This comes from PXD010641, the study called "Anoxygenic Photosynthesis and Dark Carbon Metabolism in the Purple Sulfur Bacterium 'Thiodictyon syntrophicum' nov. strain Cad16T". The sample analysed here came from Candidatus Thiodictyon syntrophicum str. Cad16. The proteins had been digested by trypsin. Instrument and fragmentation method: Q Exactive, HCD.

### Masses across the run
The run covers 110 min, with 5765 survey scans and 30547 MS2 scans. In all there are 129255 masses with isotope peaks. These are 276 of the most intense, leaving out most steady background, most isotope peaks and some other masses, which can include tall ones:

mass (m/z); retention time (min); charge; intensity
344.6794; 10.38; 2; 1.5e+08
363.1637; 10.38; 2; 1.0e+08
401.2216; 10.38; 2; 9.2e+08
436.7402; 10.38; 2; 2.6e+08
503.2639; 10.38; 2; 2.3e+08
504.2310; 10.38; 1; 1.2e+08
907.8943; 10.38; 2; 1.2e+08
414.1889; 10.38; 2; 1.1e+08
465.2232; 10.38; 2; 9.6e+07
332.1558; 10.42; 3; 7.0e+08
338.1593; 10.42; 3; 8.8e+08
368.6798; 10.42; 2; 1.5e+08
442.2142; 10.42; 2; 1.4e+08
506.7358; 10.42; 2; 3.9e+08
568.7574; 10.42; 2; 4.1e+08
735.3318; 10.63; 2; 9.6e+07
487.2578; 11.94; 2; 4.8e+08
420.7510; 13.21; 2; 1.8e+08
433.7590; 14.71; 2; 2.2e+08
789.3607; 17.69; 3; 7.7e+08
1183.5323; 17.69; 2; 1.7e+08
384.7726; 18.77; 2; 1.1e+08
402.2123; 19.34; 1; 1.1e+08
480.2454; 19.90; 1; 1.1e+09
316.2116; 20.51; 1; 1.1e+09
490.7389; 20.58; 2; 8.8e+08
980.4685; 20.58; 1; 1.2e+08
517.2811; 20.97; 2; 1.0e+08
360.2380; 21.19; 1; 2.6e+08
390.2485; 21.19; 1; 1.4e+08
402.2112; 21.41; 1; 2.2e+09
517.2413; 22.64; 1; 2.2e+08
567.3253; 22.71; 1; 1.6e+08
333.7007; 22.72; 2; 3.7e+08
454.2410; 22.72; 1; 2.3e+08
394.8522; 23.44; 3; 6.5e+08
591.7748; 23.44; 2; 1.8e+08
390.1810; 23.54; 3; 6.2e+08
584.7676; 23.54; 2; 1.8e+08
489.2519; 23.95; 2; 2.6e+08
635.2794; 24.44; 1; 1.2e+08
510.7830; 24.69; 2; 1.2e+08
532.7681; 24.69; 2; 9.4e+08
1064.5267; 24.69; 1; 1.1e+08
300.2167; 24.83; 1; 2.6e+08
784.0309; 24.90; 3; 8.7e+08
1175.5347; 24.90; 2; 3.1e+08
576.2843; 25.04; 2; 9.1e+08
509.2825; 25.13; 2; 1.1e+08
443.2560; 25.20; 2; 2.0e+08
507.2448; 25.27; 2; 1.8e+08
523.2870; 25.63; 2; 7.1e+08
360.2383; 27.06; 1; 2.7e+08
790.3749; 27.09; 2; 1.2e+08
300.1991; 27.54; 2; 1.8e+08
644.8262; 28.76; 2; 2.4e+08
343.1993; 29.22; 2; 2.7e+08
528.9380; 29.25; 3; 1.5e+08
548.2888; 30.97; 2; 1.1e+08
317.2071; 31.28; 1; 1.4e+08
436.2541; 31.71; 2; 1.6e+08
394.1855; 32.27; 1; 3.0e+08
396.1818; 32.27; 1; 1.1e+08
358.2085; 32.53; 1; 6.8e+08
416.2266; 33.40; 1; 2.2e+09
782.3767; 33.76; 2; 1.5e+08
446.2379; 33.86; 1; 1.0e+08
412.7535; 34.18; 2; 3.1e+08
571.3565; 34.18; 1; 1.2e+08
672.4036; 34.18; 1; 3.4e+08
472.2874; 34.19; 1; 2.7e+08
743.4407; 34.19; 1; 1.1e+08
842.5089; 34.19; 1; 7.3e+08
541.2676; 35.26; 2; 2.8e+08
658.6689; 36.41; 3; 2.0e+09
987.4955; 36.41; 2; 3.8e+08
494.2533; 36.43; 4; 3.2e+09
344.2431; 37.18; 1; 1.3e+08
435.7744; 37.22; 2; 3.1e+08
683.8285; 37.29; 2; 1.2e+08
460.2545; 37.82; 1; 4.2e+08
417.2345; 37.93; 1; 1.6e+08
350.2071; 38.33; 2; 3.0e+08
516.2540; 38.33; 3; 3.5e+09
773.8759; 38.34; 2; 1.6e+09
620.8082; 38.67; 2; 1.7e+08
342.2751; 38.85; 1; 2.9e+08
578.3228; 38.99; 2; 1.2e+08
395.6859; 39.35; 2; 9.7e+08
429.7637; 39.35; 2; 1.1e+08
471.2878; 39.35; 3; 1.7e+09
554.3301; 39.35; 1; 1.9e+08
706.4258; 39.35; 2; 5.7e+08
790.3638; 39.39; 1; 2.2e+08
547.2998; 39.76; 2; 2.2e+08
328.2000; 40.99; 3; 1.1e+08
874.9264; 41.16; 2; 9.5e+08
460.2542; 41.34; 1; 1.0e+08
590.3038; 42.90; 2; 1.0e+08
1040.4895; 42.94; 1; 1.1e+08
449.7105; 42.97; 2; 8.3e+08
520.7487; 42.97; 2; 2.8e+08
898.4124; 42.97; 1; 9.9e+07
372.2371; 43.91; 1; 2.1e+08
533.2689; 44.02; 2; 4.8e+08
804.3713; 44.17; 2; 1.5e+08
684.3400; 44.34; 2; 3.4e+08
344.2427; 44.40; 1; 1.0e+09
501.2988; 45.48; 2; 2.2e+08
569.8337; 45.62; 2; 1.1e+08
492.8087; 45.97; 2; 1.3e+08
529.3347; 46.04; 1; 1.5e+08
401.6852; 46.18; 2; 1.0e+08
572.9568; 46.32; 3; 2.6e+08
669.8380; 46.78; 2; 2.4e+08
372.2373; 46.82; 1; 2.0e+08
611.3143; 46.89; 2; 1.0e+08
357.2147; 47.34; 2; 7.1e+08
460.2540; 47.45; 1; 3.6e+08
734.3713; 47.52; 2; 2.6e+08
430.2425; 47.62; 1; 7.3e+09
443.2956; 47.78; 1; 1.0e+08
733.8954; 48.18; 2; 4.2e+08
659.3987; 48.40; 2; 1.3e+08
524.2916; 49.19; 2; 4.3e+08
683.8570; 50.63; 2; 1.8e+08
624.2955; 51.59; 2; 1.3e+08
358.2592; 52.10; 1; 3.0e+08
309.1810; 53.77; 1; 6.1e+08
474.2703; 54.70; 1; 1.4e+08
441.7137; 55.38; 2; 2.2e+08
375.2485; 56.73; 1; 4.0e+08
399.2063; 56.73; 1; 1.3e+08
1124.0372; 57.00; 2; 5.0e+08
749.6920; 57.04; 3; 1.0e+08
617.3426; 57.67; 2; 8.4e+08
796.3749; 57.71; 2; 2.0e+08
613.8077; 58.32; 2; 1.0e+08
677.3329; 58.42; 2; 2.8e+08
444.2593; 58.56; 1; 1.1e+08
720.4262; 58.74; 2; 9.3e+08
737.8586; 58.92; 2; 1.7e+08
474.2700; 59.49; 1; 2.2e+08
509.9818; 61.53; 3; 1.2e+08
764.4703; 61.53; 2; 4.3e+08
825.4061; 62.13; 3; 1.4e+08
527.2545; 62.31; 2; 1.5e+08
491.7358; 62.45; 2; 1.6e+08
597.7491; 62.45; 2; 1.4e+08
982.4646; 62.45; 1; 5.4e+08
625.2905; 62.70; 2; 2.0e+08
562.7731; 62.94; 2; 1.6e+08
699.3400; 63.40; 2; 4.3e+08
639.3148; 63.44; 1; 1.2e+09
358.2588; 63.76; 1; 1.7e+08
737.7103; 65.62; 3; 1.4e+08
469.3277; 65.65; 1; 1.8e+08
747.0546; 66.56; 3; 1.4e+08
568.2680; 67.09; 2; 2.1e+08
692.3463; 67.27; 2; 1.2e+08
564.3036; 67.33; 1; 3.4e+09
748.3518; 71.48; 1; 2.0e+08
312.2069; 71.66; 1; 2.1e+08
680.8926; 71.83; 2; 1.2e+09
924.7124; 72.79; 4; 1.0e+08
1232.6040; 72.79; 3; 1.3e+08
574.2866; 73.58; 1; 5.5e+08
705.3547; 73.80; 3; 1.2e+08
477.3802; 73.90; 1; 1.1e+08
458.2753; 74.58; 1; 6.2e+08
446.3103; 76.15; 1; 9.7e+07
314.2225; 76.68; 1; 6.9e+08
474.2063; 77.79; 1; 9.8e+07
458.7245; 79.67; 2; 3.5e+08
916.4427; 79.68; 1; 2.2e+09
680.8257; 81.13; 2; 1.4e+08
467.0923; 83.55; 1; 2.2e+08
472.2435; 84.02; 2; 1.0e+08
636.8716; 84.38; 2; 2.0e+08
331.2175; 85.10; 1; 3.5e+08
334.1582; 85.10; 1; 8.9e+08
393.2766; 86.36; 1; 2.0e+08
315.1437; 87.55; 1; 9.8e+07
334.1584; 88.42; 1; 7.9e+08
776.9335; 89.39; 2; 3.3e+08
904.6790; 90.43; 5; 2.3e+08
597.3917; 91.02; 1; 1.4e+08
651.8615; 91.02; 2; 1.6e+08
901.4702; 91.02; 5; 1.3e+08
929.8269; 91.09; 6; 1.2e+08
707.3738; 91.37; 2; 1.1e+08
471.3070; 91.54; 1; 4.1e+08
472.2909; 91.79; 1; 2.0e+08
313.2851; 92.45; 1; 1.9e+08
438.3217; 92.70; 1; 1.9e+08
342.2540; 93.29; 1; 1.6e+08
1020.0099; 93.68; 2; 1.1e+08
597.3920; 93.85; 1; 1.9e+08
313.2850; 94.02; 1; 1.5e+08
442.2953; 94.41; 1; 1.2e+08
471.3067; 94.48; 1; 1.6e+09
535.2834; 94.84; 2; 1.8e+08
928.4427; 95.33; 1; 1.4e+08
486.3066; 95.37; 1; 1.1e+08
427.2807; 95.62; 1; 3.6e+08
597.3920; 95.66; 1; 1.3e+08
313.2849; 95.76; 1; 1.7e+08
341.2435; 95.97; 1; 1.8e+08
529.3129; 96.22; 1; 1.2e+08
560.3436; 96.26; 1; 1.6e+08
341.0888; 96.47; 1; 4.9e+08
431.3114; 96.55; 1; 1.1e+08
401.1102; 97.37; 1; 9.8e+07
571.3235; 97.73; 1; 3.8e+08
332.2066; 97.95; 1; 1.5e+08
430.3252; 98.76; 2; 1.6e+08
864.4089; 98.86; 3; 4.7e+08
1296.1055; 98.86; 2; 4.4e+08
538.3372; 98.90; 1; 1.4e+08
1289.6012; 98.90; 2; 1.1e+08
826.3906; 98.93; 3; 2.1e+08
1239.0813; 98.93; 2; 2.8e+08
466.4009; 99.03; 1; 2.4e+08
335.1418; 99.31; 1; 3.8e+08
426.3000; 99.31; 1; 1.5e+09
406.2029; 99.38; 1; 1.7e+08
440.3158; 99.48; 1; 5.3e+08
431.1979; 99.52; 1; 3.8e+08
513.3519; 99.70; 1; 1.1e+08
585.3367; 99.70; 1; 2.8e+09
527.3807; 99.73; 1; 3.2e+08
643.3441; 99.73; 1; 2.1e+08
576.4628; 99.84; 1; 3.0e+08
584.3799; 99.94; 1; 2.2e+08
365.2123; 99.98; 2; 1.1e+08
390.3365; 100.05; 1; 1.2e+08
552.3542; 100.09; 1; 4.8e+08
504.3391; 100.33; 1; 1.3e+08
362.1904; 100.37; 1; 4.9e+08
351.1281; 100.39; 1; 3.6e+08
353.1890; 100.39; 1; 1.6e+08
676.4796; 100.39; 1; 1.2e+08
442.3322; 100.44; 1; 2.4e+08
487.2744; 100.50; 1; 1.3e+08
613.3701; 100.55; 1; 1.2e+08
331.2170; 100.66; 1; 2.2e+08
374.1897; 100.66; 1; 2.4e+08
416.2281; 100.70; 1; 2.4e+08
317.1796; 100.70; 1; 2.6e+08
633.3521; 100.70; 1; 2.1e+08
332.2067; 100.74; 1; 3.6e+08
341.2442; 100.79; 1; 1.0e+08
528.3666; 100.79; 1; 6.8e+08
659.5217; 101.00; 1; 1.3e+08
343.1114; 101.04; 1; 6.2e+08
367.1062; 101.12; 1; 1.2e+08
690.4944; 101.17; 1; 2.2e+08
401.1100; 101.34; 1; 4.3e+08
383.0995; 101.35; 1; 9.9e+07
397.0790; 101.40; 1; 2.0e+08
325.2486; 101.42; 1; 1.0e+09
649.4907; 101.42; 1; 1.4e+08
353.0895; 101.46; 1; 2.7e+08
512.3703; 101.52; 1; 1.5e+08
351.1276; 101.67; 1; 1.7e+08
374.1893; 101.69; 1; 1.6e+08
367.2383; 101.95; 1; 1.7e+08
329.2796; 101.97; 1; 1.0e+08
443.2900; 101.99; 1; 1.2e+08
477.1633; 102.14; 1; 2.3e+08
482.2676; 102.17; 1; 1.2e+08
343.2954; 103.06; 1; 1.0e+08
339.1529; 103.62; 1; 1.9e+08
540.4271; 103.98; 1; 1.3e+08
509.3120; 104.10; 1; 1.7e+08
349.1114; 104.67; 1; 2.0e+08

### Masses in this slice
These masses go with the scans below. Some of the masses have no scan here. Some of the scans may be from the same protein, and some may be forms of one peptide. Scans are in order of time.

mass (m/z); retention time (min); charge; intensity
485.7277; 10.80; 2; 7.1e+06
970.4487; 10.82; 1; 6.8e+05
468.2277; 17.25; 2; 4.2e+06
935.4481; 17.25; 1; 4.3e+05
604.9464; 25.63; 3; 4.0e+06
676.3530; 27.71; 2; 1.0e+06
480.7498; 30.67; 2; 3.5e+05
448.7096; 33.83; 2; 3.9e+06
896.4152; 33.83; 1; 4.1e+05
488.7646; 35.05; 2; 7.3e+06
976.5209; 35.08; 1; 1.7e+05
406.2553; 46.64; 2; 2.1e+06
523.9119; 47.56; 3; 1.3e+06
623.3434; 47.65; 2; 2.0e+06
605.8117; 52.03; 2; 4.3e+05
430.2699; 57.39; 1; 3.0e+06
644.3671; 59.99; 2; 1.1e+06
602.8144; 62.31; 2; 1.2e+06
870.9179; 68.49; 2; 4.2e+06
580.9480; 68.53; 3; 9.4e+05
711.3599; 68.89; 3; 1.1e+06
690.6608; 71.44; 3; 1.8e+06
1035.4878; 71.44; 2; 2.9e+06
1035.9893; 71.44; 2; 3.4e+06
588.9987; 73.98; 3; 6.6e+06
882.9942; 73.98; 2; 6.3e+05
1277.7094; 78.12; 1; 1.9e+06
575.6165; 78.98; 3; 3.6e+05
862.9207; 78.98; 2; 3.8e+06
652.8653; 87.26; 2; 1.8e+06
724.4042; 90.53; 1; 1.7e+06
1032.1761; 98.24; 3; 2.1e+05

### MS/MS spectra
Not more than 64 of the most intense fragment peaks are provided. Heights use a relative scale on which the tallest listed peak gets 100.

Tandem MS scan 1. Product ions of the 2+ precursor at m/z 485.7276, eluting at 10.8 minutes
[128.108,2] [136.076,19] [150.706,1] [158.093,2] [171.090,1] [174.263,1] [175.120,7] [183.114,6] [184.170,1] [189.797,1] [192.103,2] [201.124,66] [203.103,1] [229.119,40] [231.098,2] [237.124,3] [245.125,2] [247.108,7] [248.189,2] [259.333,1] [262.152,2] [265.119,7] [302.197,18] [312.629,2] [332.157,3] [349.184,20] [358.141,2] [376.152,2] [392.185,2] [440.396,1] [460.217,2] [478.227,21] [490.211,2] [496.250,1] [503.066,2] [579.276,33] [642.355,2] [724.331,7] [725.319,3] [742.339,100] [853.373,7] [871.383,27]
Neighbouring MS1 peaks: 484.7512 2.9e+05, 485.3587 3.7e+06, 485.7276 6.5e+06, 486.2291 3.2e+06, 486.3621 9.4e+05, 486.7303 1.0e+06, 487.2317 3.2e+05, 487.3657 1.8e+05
Ions assigned: 175.120 is y1 +R | 262.152 is y2 +S | 349.184 is y3 +S | 478.227 is y4 +E | 579.276 is y5 +T | 742.339 is y6 +Y | 871.383 is y7 +E | 229.119 is b2 +VE | 392.185 is b3 +Y | 158.093 is y1-NH3 | 245.125 is y2-NH3 | 332.157 is y3-NH3 | 460.217 is y4-H2O | 724.331 is y6-H2O | 725.319 is y6-NH3 | 853.373 is y7-H2O | 201.124 is a2 | 203.103 is internal TE-CO | 231.098 is internal TE | 237.124 is internal YT-CO | 247.108 is internal YT-H2O | 265.119 is internal YT | 136.076 is imm. Y
Suggested sequence: VEYTESSR (prob. 99%)
Source protein: Sulfide:quinone reductase (THSYN_32215, A0A2K8UJ33, Candidatus Thiodictyon)

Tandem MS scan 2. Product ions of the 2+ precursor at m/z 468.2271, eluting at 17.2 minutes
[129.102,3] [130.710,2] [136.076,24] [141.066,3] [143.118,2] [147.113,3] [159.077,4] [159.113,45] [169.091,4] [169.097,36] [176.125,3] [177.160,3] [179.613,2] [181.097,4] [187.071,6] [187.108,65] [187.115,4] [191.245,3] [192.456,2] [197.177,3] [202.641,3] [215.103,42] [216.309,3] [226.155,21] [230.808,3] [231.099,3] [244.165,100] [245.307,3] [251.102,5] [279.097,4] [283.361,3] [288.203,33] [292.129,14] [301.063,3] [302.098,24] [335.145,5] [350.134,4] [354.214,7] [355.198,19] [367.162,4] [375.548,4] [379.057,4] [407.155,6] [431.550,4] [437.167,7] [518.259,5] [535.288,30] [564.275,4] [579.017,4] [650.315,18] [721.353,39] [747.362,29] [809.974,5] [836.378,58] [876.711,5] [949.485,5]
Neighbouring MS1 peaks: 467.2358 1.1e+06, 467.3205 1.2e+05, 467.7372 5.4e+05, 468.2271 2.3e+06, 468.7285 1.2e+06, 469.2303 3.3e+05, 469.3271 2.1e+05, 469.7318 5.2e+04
Ions assigned: 147.113 is y1 +K | 244.165 is y2 +P | 535.288 is y4 +YQ | 650.315 is y5 +D | 721.353 is y6 +A | 836.378 is y7 +D | 215.103 is b2 +VD | 129.102 is y1-H2O | 226.155 is y2-H2O | 354.214 is y3-H2O | 355.198 is y3-NH3 | 518.259 is y4-NH3 | 187.108 is a2 | 159.077 is internal DA-CO | 187.071 is internal DA | 251.102 is internal DY-CO | 279.097 is internal DY | 292.129 is internal YQ | 302.098 is internal DAD | 350.134 is internal ADY | 407.155 is internal DYQ | 136.076 is imm. Y
Suggested sequence: VDADYQPK (prob. 99%)
Source protein: Sulfide:quinone reductase (THSYN_32215, A0A2K8UJ33, Candidatus Thiodictyon)

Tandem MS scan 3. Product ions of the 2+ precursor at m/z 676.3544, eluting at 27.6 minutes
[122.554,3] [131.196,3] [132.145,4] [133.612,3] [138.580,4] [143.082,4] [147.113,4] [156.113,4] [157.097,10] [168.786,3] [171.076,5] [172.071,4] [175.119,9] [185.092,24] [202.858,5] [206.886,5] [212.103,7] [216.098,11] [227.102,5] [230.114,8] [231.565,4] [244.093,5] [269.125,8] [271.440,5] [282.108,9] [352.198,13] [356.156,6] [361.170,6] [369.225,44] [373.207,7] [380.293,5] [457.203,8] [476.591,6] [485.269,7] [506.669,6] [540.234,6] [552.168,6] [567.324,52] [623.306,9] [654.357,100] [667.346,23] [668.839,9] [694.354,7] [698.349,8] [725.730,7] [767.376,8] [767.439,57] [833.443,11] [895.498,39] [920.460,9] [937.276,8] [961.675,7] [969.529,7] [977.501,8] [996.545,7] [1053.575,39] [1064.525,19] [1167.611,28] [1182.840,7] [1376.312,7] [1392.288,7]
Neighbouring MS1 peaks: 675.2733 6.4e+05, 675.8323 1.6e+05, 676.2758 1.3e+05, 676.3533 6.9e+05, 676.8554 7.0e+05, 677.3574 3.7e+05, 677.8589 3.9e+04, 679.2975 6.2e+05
Ions assigned: 175.119 is y1 +R | 369.225 is y3 +PP | 567.324 is y5 +PT | 654.357 is y6 +S | 767.439 is y7 +I | 895.498 is y8 +Q | 996.545 is y9 +T | 1053.575 is y10 +G | 1167.611 is y11 +N | 185.092 is b2 +SP | 356.156 is b4 +NG | 457.203 is b5 +T | 698.349 is b7 +QI | 352.198 is y3-NH3 | 282.108 is b3-NH3 | 767.376 is b8-H2O | 157.097 is a2 | 667.346 is prec-H2O++ | 172.071 is internal NG | 212.103 is internal PN | 230.114 is internal TQ | 269.125 is internal PNG
Suggested sequence: SPNGTQISPTPPR (prob. 99%)
Source protein: Sulfide:quinone reductase (THSYN_32215, A0A2K8UJ33, Candidatus Thiodictyon)

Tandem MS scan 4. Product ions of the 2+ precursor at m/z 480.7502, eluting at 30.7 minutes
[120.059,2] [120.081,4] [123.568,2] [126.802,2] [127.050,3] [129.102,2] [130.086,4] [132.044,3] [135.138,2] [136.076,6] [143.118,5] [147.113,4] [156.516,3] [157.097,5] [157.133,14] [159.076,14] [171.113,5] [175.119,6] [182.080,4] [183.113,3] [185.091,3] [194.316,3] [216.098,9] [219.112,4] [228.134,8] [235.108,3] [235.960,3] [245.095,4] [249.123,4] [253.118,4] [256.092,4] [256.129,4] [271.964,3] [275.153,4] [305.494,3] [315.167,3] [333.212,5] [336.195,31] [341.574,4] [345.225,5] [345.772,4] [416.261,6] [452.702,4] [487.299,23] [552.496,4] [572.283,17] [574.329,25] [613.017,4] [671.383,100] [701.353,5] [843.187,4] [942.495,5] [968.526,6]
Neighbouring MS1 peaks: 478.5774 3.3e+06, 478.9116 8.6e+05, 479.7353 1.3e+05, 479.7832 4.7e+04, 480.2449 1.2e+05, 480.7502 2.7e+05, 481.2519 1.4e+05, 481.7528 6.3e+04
Ions assigned: 175.119 is y1 +R | 345.225 is y3 +IG | 416.261 is y4 +A | 487.299 is y5 +A | 574.329 is y6 +S | 671.383 is y7 +P | 336.195 is y7++ | 159.076 is b2 +TG | 143.118 is internal IG-CO | 157.097 is internal PS-CO | 171.113 is internal IG | 185.091 is internal PS | 256.129 is internal PSA
Suggested sequence: TGMPSAAIGR (prob. 99%)
Source protein: Sulfide:quinone reductase (THSYN_32215, A0A2K8UJ33, Candidatus Thiodictyon)

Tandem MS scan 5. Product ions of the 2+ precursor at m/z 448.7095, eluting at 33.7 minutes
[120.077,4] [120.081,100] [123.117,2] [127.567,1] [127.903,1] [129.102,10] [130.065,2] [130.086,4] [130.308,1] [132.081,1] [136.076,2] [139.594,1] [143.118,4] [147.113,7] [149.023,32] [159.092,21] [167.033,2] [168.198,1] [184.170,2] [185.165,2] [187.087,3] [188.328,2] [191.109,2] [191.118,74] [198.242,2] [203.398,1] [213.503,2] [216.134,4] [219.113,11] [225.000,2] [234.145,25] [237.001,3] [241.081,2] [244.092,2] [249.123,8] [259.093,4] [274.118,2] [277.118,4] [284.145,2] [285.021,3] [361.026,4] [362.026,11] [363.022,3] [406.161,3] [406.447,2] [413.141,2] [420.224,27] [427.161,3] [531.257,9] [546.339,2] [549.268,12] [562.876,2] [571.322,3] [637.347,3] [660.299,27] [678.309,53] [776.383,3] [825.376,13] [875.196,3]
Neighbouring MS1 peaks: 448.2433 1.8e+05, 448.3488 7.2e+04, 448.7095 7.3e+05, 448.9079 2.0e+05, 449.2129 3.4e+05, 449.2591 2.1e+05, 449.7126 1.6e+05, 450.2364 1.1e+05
Ions assigned: 147.113 is y1 +K | 234.145 is y2 +S | 420.224 is y3 +W | 549.268 is y4 +E | 678.309 is y5 +E | 825.376 is y6 +F | 219.113 is b2 +AF | 129.102 is y1-H2O | 130.086 is y1-NH3 | 216.134 is y2-H2O | 531.257 is y4-H2O | 660.299 is y5-H2O | 191.118 is a2 | 241.081 is internal EE-H2O | 249.123 is internal FE-CO | 259.093 is internal EE | 274.118 is internal WS | 277.118 is internal FE | 406.161 is internal FEE | 120.081 is imm. F | 159.092 is imm. W
Suggested sequence: AFEEWSK (prob. 99%)
Source protein: Sulfide:quinone reductase (THSYN_32215, A0A2K8UJ33, Candidatus Thiodictyon)

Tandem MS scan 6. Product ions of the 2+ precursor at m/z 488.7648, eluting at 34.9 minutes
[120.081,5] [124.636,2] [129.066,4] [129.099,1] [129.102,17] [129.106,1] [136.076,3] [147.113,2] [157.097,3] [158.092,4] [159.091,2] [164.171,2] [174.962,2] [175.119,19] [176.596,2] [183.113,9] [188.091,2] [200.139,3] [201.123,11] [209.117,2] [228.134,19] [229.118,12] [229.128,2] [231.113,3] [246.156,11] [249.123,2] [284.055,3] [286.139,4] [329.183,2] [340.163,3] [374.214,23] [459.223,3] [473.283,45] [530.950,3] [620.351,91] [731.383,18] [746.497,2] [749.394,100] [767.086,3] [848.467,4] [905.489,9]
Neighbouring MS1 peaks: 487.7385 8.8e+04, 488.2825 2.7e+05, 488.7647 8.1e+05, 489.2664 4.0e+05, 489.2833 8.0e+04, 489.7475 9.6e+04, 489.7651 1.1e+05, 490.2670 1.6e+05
Ions assigned: 175.119 is y1 +R | 246.156 is y2 +A | 374.214 is y3 +Q | 473.283 is y4 +V | 620.351 is y5 +F | 749.394 is y6 +E | 848.467 is y7 +V | 905.489 is y8 +G | 129.066 is b2 +AG | 228.134 is b3 +V | 158.092 is y1-NH3 | 229.128 is y2-NH3 | 200.139 is a3 | 129.102 is internal GV-CO | 157.097 is internal GV | 201.123 is internal VE-CO | 229.118 is internal VE | 286.139 is internal GVE | 120.081 is imm. F
Suggested sequence: AGVEFVQAR (prob. 99%)
Source protein: Sulfide:quinone reductase (THSYN_32215, A0A2K8UJ33, Candidatus Thiodictyon)

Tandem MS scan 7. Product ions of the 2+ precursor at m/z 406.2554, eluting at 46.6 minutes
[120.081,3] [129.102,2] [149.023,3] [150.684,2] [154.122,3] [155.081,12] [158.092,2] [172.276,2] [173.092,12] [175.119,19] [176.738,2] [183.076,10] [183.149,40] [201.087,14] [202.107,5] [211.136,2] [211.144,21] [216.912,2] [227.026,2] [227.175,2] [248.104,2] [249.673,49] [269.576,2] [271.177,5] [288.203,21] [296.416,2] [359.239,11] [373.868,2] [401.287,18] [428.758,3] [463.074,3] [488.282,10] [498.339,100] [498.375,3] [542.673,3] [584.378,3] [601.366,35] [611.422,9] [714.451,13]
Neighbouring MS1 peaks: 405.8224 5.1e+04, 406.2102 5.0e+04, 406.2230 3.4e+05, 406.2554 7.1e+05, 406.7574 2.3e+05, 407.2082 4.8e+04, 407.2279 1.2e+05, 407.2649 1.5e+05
Ions assigned: 175.119 is y1 +R | 288.203 is y2 +I | 401.287 is y3 +I | 498.339 is y4 +P | 249.673 is y4++ | 611.422 is y5 +L | 201.087 is b2 +EA | 158.092 is y1-NH3 | 271.177 is y2-NH3 | 183.076 is b2-H2O | 173.092 is a2 | 183.149 is internal LP-CO | 211.144 is internal LP | 227.175 is internal II
Suggested sequence: EALPIIR (prob. 99%)
Source protein: D-alanine--D-alanine ligase (ddl, A0A2K8U3G6, Candidatus Thiodictyon)

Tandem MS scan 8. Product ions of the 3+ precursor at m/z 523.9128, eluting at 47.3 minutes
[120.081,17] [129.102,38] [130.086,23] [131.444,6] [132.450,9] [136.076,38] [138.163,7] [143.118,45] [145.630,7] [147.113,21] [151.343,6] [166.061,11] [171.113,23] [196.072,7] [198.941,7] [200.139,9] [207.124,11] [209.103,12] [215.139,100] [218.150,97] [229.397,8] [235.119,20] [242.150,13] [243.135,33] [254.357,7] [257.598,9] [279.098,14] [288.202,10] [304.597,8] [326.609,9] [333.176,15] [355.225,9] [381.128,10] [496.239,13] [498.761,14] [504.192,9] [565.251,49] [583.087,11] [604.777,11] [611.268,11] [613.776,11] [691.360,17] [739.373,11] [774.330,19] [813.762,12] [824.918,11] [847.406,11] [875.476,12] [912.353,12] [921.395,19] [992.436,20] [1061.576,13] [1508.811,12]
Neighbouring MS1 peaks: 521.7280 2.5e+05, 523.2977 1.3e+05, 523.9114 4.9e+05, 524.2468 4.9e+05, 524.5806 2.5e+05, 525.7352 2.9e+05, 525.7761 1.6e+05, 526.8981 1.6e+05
Ions assigned: 147.113 is y1 +K | 218.150 is y2 +A | 333.176 is y3 +D | 496.239 is y4 +Y | 611.268 is y5 +D | 774.330 is y6 +Y | 921.395 is y7 +F | 992.436 is y8 +A | 565.251 is y9++ +H | 613.776 is y10++ +P | 243.135 is b2 +LE | 129.102 is y1-H2O | 130.086 is y1-NH3 | 200.139 is y2-H2O | 604.777 is y10-H2O++ | 215.139 is a2 | 207.124 is internal PH-CO | 209.103 is internal HA | 235.119 is internal PH | 279.098 is internal YD | 120.081 is imm. F | 136.076 is imm. Y
Suggested sequence: LETPHAFYDYDAK (prob. 99%)
Source protein: D-alanine--D-alanine ligase (ddl, A0A2K8U3G6, Candidatus Thiodictyon)

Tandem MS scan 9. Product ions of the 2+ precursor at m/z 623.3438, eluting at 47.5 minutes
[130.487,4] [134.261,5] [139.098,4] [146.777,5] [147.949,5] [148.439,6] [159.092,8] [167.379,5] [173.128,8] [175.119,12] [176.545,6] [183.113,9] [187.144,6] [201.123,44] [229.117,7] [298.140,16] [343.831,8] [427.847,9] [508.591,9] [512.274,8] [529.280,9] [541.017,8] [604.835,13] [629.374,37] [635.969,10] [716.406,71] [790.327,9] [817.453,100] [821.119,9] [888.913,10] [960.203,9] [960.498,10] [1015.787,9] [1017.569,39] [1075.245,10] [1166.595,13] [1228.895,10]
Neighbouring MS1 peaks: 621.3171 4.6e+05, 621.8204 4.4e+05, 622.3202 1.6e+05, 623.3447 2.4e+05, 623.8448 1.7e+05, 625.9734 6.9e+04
Ions assigned: 175.119 is y1 +R | 629.374 is y6 | 716.406 is y7 +S | 817.453 is y8 +T | 1017.569 is y10 +SL | 229.117 is b2 +EV | 298.140 is b3-H2O | 512.274 is b5-H2O | 201.123 is a2
Suggested sequence: EVSLTSGNAVLR (prob. 90%)
Source protein: D-alanine--D-alanine ligase (ddl, A0A2K8U3G6, Candidatus Thiodictyon)

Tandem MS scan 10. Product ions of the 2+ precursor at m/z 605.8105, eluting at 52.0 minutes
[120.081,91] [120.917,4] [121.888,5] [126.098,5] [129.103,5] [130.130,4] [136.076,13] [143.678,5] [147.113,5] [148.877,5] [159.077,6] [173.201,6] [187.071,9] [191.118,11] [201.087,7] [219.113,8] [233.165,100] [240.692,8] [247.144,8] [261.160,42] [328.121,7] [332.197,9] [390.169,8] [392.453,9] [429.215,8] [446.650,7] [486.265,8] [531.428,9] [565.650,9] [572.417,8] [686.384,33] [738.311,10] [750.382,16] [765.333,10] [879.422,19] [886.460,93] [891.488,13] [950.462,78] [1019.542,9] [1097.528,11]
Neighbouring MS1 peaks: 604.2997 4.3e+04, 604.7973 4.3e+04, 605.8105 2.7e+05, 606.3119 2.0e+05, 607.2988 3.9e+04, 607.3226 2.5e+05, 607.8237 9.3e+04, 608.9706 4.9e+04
Ions assigned: 750.382 is y6 | 879.422 is y7 +E | 950.462 is y8 +A | 1097.528 is y9 +F | 261.160 is b2 +IF | 332.197 is b3 +A | 486.265 is y4-CH4SO | 686.384 is y6-CH4SO | 886.460 is y8-CH4SO | 233.165 is a2 | 191.118 is internal FA-CO | 201.087 is internal AE | 219.113 is internal FA | 120.081 is imm. F
Suggested sequence: IFAESLM[Oxidation]VER (prob. 75%) or other (prob. 25%)
Source protein: Sulfide:quinone reductase (THSYN_32215, A0A2K8UJ33, Candidatus Thiodictyon), if the peptide is right

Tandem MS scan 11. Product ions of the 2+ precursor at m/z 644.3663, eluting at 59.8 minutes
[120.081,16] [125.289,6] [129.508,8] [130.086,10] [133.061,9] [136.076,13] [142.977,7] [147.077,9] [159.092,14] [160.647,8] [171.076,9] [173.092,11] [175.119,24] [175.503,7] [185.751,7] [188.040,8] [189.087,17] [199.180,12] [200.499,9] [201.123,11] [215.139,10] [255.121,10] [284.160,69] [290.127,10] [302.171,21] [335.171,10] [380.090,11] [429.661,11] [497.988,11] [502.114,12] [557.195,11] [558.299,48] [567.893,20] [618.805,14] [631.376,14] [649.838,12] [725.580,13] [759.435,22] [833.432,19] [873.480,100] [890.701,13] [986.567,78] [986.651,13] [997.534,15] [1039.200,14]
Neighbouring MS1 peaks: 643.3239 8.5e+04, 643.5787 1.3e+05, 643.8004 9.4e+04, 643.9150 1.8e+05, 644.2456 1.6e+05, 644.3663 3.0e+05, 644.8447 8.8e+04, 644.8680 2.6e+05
Ions assigned: 175.119 is y1 +R | 631.376 is y5 | 759.435 is y6 +Q | 873.480 is y7 +N | 986.567 is y8 +I | 189.087 is b2 +TS | 302.171 is b3 +L | 171.076 is b2-H2O | 284.160 is b3-H2O | 201.123 is internal SL | 215.139 is internal TL
Suggested sequence: TSLINQTLLER (prob. 99%)
Source protein: D-alanine--D-alanine ligase (ddl, A0A2K8U3G6, Candidatus Thiodictyon)

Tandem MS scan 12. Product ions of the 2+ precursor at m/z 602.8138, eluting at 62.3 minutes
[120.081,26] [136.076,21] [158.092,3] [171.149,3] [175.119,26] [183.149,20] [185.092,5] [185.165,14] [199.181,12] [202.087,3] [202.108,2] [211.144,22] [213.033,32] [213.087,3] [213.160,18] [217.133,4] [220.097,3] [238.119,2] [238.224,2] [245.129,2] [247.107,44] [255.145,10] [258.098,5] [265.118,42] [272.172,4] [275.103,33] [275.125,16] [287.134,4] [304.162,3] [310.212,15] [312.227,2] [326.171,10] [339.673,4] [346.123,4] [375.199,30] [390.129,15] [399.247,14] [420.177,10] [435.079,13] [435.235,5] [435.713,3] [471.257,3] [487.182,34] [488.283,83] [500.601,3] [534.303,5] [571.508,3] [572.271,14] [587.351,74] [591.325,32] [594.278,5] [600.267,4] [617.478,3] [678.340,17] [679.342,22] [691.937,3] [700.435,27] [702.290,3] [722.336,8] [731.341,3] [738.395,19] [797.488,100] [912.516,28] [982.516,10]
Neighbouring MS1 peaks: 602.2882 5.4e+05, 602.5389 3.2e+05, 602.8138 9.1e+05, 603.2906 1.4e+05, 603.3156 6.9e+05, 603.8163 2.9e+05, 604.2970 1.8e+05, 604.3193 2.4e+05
Ions assigned: 175.119 is y1 +R | 304.162 is y2 +E | 375.199 is y3 +A | 488.283 is y4 +I | 587.351 is y5 +V | 700.435 is y6 +L | 797.488 is y7 +P | 399.247 is y7++ | 912.516 is y8 +D | 158.092 is y1-NH3 | 287.134 is y2-NH3 | 471.257 is y4-NH3 | 275.103 is b2-H2O | 390.129 is b3-H2O | 487.182 is b4-H2O | 600.267 is b5-H2O | 265.118 is a2 | 183.149 is internal PL-CO | 185.092 is internal DP-CO | 185.165 is internal LV-CO | 211.144 is internal PL | 213.087 is internal DP | 213.160 is internal LV | 310.212 is internal PLV | 326.171 is internal DPL | 136.076 is imm. Y
Suggested sequence: EYDPLVIAER (prob. 99%)
Source protein: D-alanine--D-alanine ligase (ddl, A0A2K8U3G6, Candidatus Thiodictyon)

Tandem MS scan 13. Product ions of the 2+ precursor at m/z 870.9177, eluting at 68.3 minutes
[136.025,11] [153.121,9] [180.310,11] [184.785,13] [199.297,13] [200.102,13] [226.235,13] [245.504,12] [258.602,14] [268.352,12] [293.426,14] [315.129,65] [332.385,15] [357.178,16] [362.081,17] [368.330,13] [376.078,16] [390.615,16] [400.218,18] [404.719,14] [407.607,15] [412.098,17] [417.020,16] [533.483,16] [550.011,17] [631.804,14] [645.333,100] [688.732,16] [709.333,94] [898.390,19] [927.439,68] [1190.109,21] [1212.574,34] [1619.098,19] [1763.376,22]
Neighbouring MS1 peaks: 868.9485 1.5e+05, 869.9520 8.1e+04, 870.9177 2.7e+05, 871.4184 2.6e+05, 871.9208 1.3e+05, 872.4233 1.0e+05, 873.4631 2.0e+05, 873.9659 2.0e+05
Ions assigned: 709.333 is y6 | 927.439 is y8 +FA | 1212.574 is y11 +GEV | 200.102 is b3 +AGA | 315.129 is b4 +D | 645.333 is y6-CH4SO | 357.178 is internal GADI
Suggested sequence: AGADITGEVFAPNGFM[Oxidation]K (prob. 90%)
Source protein: Sulfide:quinone reductase (THSYN_32215, A0A2K8UJ33, Candidatus Thiodictyon)

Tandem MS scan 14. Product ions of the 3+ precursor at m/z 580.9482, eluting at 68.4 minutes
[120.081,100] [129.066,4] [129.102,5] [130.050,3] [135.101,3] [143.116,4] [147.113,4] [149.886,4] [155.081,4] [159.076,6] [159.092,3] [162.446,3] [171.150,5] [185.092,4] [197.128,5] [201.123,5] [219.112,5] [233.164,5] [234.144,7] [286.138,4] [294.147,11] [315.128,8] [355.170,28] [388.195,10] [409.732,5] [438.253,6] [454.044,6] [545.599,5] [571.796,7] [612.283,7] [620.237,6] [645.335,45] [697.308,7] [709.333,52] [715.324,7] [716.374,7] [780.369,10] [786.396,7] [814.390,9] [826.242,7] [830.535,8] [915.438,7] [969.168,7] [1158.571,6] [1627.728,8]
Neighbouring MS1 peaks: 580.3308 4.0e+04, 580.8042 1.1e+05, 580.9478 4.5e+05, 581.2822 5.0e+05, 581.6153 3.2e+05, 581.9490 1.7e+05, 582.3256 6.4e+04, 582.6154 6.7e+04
Ions assigned: 147.113 is y1 +K | 294.147 is y2 +M[Oxidation] | 612.283 is y5 +NGF | 709.333 is y6 +P | 355.170 is y6++ | 780.369 is y7 +A | 129.066 is b2 +AG | 315.128 is b4 +AD | 715.324 is b8 | 814.390 is b9 +V | 129.102 is y1-H2O | 645.335 is y6-CH4SO | 716.374 is y7-CH4SO | 697.308 is b8-H2O | 786.396 is a9 | 159.076 is internal TG | 219.112 is internal FA | 286.138 is internal GEV | 120.081 is imm. F
Suggested sequence: AGADITGEVFAPNGFM[Oxidation]K (prob. 99%)
Source protein: Sulfide:quinone reductase (THSYN_32215, A0A2K8UJ33, Candidatus Thiodictyon)

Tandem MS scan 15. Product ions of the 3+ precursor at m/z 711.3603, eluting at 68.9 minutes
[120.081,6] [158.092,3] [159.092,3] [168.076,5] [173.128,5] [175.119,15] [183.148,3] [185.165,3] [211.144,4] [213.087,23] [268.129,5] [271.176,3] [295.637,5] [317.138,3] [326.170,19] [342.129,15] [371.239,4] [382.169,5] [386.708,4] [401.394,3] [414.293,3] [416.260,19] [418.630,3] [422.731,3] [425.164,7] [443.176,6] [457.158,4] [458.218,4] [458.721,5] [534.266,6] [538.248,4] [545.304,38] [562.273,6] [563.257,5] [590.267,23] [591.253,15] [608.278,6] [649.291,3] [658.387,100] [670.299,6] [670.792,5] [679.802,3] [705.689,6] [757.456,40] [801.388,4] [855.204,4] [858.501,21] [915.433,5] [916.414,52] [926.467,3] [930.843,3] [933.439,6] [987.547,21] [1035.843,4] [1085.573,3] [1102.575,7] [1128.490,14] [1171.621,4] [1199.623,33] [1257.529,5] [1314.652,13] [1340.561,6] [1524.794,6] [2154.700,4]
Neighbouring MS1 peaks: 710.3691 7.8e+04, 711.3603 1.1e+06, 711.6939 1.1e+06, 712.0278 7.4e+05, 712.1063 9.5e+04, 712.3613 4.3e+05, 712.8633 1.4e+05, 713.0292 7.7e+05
Ions assigned: 175.119 is y1 +R | 416.260 is y3 +QL | 545.304 is y4 +E | 658.387 is y5 +L | 757.456 is y6 +V | 858.501 is y7 +T | 987.547 is y8 +E | 1102.575 is y9 +D | 1199.623 is y10 +P | 1314.652 is y11 +D | 1524.794 is y13 +PL | 608.278 is b6 | 933.439 is b9 +PLD | 271.176 is y2-NH3 | 168.076 is b2-H2O | 268.129 is b3-NH3 | 382.169 is b4-H2O | 590.267 is b6-H2O | 591.253 is b6-NH3 | 295.637 is b6-H2O++ | 801.388 is b8-NH3 | 915.433 is b9-H2O | 916.414 is b9-NH3 | 458.218 is b9-H2O++ | 1128.490 is b11-NH3 | 1257.529 is b12-NH3 | 679.802 is b13-NH3++ | 158.092 is a2 | 705.689 is prec-NH3+++ | 183.148 is internal PL-CO | 211.144 is internal PL | 213.087 is internal DP | 326.170 is internal PLD | 342.129 is internal PDE | 443.176 is internal PDET | 457.158 is internal DPDE | 538.248 is internal PLDPD | 458.721 is b9-H2O++ 13C
Suggested sequence: QGVDAHPLDPDETVLEQLR (prob. 99%)
Source protein: D-alanine--D-alanine ligase (ddl, A0A2K8U3G6, Candidatus Thiodictyon)

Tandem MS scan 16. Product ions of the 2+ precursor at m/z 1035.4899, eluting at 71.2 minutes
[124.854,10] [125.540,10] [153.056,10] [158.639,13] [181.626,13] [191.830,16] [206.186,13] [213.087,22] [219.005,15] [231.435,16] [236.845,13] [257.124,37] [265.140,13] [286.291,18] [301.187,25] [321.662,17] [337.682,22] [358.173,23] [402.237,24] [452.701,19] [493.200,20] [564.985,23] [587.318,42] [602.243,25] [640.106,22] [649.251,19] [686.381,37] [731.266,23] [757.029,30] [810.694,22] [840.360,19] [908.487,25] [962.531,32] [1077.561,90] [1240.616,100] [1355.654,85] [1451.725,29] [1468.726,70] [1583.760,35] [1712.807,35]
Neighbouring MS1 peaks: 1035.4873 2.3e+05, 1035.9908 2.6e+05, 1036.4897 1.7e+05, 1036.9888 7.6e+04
Ions assigned: 301.187 is y3 +GPK | 402.237 is y4 +T | 587.318 is y6 +NA | 686.381 is y7 +V | 962.531 is y9 +YL | 1077.561 is y10 +D | 1240.616 is y11 +Y | 1355.654 is y12 +D | 1468.726 is y13 +L | 1583.760 is y14 +D | 1712.807 is y15 +E | 257.124 is b3 +AGQ | 358.173 is b4 +T | 602.243 is b6 +ED | 1451.725 is y13-NH3
Suggested sequence: AGQTEDLDYDYLVNATGPK (prob. 99%)
Source protein: Sulfide:quinone reductase (THSYN_32215, A0A2K8UJ33, Candidatus Thiodictyon)

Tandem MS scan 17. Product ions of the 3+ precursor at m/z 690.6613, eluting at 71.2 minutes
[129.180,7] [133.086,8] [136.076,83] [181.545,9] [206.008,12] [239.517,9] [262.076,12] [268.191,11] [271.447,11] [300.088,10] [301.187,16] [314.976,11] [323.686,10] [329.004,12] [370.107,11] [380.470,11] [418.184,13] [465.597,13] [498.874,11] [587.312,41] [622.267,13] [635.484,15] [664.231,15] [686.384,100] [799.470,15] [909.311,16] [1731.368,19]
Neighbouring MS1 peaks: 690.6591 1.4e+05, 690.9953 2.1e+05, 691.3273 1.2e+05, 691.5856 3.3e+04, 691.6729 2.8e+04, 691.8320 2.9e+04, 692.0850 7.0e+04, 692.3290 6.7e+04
The same neutral mass as scan 16, at another charge and at about the same time. Shared peaks include scan 16's y3, y6 and y7.
Ions assigned: 301.187 is y3 +GPK | 587.312 is y6 +NAT | 686.384 is y7 +V | 799.470 is y8 +L | 136.076 is imm. Y
Suggested sequence: AGQTEDLDYDYLVNATGPK (prob. 60%) or other (prob. 40%)
Source protein: Sulfide:quinone reductase (THSYN_32215, A0A2K8UJ33, Candidatus Thiodictyon), if the peptide is right

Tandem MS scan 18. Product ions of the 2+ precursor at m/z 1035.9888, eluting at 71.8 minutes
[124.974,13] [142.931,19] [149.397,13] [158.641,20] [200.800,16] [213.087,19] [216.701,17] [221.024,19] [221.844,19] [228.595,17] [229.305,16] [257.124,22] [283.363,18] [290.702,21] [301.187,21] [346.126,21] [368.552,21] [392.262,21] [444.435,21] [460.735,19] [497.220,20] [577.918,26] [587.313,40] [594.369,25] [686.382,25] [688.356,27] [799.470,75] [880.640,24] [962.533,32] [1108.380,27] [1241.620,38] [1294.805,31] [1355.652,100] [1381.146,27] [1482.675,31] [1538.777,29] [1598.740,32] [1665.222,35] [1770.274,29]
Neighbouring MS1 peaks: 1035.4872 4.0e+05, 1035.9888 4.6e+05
Ions assigned: 301.187 is y3 +GPK | 587.313 is y6 +NAT | 686.382 is y7 +V | 799.470 is y8 +L | 962.533 is y9 +Y | 1355.652 is y12 +DYD | 257.124 is b3 +AGQ | 346.126 is internal TED
Suggested sequence: AGQTEDLDYDYLVNATGPK isolated at M+1 (prob. 90%)
Source protein: Sulfide:quinone reductase (THSYN_32215, A0A2K8UJ33, Candidatus Thiodictyon)

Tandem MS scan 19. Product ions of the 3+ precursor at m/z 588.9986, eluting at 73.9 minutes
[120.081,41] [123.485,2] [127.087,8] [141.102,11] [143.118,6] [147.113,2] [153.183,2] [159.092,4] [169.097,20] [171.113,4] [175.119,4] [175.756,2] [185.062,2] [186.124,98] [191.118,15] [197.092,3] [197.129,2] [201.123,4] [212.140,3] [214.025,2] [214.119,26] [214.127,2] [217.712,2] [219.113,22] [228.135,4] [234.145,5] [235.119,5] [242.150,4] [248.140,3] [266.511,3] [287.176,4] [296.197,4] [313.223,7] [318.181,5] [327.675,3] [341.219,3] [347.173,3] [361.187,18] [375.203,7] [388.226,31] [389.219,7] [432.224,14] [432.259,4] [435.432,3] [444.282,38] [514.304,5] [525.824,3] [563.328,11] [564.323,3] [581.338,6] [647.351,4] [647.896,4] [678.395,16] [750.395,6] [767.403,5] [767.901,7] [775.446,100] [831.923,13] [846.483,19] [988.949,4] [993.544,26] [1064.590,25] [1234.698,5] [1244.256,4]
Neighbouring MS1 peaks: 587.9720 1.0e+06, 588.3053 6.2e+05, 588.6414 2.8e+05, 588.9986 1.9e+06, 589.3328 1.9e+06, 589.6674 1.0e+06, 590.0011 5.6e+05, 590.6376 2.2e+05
Ions assigned: 147.113 is y1 +K | 234.145 is y2 +S | 444.282 is y4 +PI | 581.338 is y5 +H | 678.395 is y6 +P | 775.446 is y7 +P | 388.226 is y7++ | 846.483 is y8 +A | 993.544 is y9 +F | 1064.590 is y10 +A | 1234.698 is y12 +GI | 214.119 is b2 +NV | 361.187 is b3 +F | 432.224 is b4 +A | 563.328 is y5-H2O | 197.092 is b2-NH3 | 186.124 is a2 | 141.102 is internal AP-CO | 143.118 is internal AV-CO | 169.097 is internal AP | 171.113 is internal AV | 191.118 is internal FA-CO | 201.123 is internal IS | 219.113 is internal FA | 228.135 is internal AVG | 235.119 is internal PH | 242.150 is internal GIA | 318.181 is internal VFA | 341.219 is internal AVGI | 375.203 is internal FAVG | 389.219 is internal GIAF | 120.081 is imm. F
Suggested sequence: NVFAVGIAFAPPHPISK (prob. 99%)
Source protein: Sulfide:quinone reductase (THSYN_32215, A0A2K8UJ33, Candidatus Thiodictyon)

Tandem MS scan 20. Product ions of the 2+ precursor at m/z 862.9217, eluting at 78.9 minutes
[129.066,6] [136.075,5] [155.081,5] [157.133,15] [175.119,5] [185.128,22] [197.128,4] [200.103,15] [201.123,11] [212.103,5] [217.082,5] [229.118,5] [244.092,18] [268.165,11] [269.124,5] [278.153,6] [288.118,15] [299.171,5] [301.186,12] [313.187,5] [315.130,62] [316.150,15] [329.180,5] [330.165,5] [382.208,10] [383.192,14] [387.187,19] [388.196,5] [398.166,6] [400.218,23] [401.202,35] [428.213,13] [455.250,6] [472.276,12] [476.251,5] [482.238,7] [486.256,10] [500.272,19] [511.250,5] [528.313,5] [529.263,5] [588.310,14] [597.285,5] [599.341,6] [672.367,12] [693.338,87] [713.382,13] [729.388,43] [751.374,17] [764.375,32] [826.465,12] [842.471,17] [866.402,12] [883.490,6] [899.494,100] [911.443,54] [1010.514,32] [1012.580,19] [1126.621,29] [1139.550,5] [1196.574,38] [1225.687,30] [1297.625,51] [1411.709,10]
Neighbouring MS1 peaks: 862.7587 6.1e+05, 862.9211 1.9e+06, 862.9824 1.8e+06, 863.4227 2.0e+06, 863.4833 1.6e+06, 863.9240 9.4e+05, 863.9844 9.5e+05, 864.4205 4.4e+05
Relative to scan 13, the neutral mass is about 15.99 Da lighter. Recurring here: that scan's b3 and b4. Shifted by that mass: that scan's y6 to 693.338, y8 to 911.443, y11 to 1196.574.
Ions assigned: 278.153 is y2 +MK | 482.238 is y4 +GF | 693.338 is y6 +PN | 764.375 is y7 +A | 911.443 is y8 +F | 1010.514 is y9 +V | 1139.550 is y10 +E | 1196.574 is y11 +G | 1297.625 is y12 +T | 129.066 is b2 +AG | 200.103 is b3 +A | 315.130 is b4 +D | 428.213 is b5 +I | 529.263 is b6 +T | 511.250 is b6-H2O | 400.218 is a5 | 244.092 is internal GAD | 269.124 is internal PNG | 288.118 is internal TGE | 330.165 is internal DIT | 387.187 is internal DITG
Suggested sequence: AGADITGEVFAPNGFMK (prob. 99%)
Source protein: Sulfide:quinone reductase (THSYN_32215, A0A2K8UJ33, Candidatus Thiodictyon)
Likely also present: AITDVVNIGIGGSNLGPK/2 at m/z 862.98, with 185.128 is b2 | 301.186 is y3 | 401.202 is b4 | 500.272 is b5 | 528.313 is y5 | 599.341 is b6 | 672.367 is y7 | 713.382 is b7 | 729.388 is y8 | 826.465 is b8 | 842.471 is y9 | 883.490 is b9 | 899.494 is y10 | 1012.580 is y11 | 1126.621 is y12 | 1225.687 is y13

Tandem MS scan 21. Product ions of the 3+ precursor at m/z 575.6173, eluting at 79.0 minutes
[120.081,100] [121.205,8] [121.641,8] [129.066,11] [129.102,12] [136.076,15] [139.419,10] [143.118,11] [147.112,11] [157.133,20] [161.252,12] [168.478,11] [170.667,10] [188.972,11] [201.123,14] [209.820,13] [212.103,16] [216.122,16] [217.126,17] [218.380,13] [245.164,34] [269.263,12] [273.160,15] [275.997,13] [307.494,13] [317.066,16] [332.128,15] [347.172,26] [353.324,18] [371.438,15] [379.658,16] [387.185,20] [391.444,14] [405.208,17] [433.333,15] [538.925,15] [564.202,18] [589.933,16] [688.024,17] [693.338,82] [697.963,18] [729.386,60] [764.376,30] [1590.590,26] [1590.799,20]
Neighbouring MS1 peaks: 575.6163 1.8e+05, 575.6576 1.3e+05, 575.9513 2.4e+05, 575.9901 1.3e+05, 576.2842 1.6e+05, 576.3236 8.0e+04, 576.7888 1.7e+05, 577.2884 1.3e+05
The same neutral mass as scan 20, in a different charge state and at about the same time. The peaks in common include that scan's b2, y6 and y7.
Ions assigned: 147.112 is y1 +K | 693.338 is y6 | 347.172 is y6++ | 764.376 is y7 +A | 129.066 is b2 +AG | 129.102 is y1-H2O | 387.185 is internal DITG | 120.081 is imm. F
Suggested sequence: AGADITGEVFAPNGFMK (prob. 90%)
Source protein: Sulfide:quinone reductase (THSYN_32215, A0A2K8UJ33, Candidatus Thiodictyon)

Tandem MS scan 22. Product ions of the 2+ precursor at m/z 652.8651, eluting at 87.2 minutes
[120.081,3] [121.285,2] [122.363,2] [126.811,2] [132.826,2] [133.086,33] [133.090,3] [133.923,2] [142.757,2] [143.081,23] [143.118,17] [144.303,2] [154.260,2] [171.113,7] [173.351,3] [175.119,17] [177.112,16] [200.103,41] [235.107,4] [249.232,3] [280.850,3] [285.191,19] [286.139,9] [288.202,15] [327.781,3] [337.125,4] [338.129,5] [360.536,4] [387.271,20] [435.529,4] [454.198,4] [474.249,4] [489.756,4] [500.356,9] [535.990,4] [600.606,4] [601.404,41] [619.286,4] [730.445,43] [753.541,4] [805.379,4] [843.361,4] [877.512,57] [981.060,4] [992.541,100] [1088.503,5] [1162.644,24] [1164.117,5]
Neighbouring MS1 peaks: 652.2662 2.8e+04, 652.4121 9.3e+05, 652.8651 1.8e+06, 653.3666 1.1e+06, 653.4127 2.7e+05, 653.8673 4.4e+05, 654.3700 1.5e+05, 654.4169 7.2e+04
Ions assigned: 175.119 is y1 +R | 288.202 is y2 +L | 387.271 is y3 +V | 500.356 is y4 +L | 601.404 is y5 +T | 730.445 is y6 +E | 877.512 is y7 +F | 992.541 is y8 +D | 1162.644 is y10 +GL | 143.081 is b2 +AA | 200.103 is b3 +G | 805.379 is b8 | 143.118 is internal GL-CO | 171.113 is internal GL | 286.139 is internal GLD | 120.081 is imm. F
Suggested sequence: AAGLDFETLVLR (prob. 99%)
Source protein: D-alanine--D-alanine ligase (ddl, A0A2K8U3G6, Candidatus Thiodictyon)

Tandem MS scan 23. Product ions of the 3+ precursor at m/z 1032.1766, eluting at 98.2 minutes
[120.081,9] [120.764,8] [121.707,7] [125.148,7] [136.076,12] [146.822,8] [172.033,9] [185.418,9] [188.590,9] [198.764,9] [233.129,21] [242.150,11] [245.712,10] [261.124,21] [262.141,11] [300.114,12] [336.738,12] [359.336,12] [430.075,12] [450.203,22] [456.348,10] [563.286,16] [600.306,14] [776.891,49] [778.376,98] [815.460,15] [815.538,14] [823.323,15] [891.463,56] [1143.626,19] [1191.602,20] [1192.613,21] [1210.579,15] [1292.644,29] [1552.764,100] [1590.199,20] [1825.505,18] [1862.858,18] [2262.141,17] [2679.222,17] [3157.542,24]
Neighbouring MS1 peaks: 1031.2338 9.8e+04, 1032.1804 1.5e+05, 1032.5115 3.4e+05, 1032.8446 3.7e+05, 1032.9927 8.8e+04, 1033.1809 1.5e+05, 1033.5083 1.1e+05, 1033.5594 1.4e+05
Ions assigned: 262.141 is y2 +DK | 450.203 is y4 +GM | 563.286 is y5 +L | 778.376 is y8 +GSA | 891.463 is y9 +L | 1191.602 is y13 | 1292.644 is y14 +T | 1552.764 is y16 +PY | 776.891 is y16++ | 1210.579 is b13-NH3 | 233.129 is internal PY-CO | 242.150 is internal IQ | 261.124 is internal PY | 136.076 is imm. Y | 1192.613 is y13 13C
Suggested sequence: GGEDGVIQGALETIAMPYTGSGVLGSALGMDK (prob. 90%)
Source protein: D-alanine--D-alanine ligase (ddl, A0A2K8U3G6, Candidatus Thiodictyon)

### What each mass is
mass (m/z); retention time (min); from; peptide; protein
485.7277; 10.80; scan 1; VEYTESSR; Sulfide:quinone reductase (A0A2K8UJ33)
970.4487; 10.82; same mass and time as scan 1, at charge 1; VEYTESSR; Sulfide:quinone reductase (A0A2K8UJ33)
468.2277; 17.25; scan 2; VDADYQPK; Sulfide:quinone reductase (A0A2K8UJ33)
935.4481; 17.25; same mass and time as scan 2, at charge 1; VDADYQPK; Sulfide:quinone reductase (A0A2K8UJ33)
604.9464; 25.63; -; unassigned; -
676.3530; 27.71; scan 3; SPNGTQISPTPPR; Sulfide:quinone reductase (A0A2K8UJ33)
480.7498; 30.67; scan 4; TGMPSAAIGR; Sulfide:quinone reductase (A0A2K8UJ33)
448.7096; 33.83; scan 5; AFEEWSK; Sulfide:quinone reductase (A0A2K8UJ33)
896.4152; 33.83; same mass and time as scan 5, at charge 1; AFEEWSK; Sulfide:quinone reductase (A0A2K8UJ33)
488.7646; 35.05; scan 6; AGVEFVQAR; Sulfide:quinone reductase (A0A2K8UJ33)
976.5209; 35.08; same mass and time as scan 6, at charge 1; AGVEFVQAR; Sulfide:quinone reductase (A0A2K8UJ33)
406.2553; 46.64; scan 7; EALPIIR; ddl
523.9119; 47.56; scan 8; LETPHAFYDYDAK; ddl
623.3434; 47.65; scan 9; EVSLTSGNAVLR; ddl
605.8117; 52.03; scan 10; IFAESLM[Oxidation]VER (uncertain); Sulfide:quinone reductase (A0A2K8UJ33), if the peptide is right
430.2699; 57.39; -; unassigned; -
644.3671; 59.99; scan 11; TSLINQTLLER; ddl
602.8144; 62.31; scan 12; EYDPLVIAER; ddl
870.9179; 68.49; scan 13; AGADITGEVFAPNGFM[Oxidation]K; Sulfide:quinone reductase (A0A2K8UJ33)
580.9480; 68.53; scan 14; AGADITGEVFAPNGFM[Oxidation]K; Sulfide:quinone reductase (A0A2K8UJ33)
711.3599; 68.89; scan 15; QGVDAHPLDPDETVLEQLR; ddl
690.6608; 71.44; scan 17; AGQTEDLDYDYLVNATGPK (uncertain); Sulfide:quinone reductase (A0A2K8UJ33), if the peptide is right
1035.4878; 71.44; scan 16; AGQTEDLDYDYLVNATGPK; Sulfide:quinone reductase (A0A2K8UJ33)
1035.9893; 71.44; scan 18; AGQTEDLDYDYLVNATGPK isolated at M+1; Sulfide:quinone reductase (A0A2K8UJ33)
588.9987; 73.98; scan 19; NVFAVGIAFAPPHPISK; Sulfide:quinone reductase (A0A2K8UJ33)
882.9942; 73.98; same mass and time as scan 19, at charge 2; NVFAVGIAFAPPHPISK; Sulfide:quinone reductase (A0A2K8UJ33)
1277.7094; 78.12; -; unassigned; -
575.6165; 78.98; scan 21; AGADITGEVFAPNGFMK; Sulfide:quinone reductase (A0A2K8UJ33)
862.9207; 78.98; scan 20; AGADITGEVFAPNGFMK; Sulfide:quinone reductase (A0A2K8UJ33)
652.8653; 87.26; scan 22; AAGLDFETLVLR; ddl
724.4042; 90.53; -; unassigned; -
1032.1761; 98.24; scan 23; GGEDGVIQGALETIAMPYTGSGVLGSALGMDK; ddl

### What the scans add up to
- Scans 1, 2, 3, 4, 5, 6, 13, 14, 16, 18, 19, 20 and 21: 9 peptides of Sulfide:quinone reductase (THSYN_32215, A0A2K8UJ33, Candidatus Thiodictyon). These scans cover residues 69-77, 96-122, 297-328, 342-358 and 362-384 of its 486 residues. Scans 10 and 17 may belong here too.
- Scans 7, 8, 9, 11, 12, 15, 22 and 23: 8 peptides of D-alanine--D-alanine ligase (ddl, A0A2K8U3G6, Candidatus Thiodictyon). These scans cover residues 2-12, 28-39, 44-62, 77-108, 175-184, 199-218 and 292-303 of its 312 residues.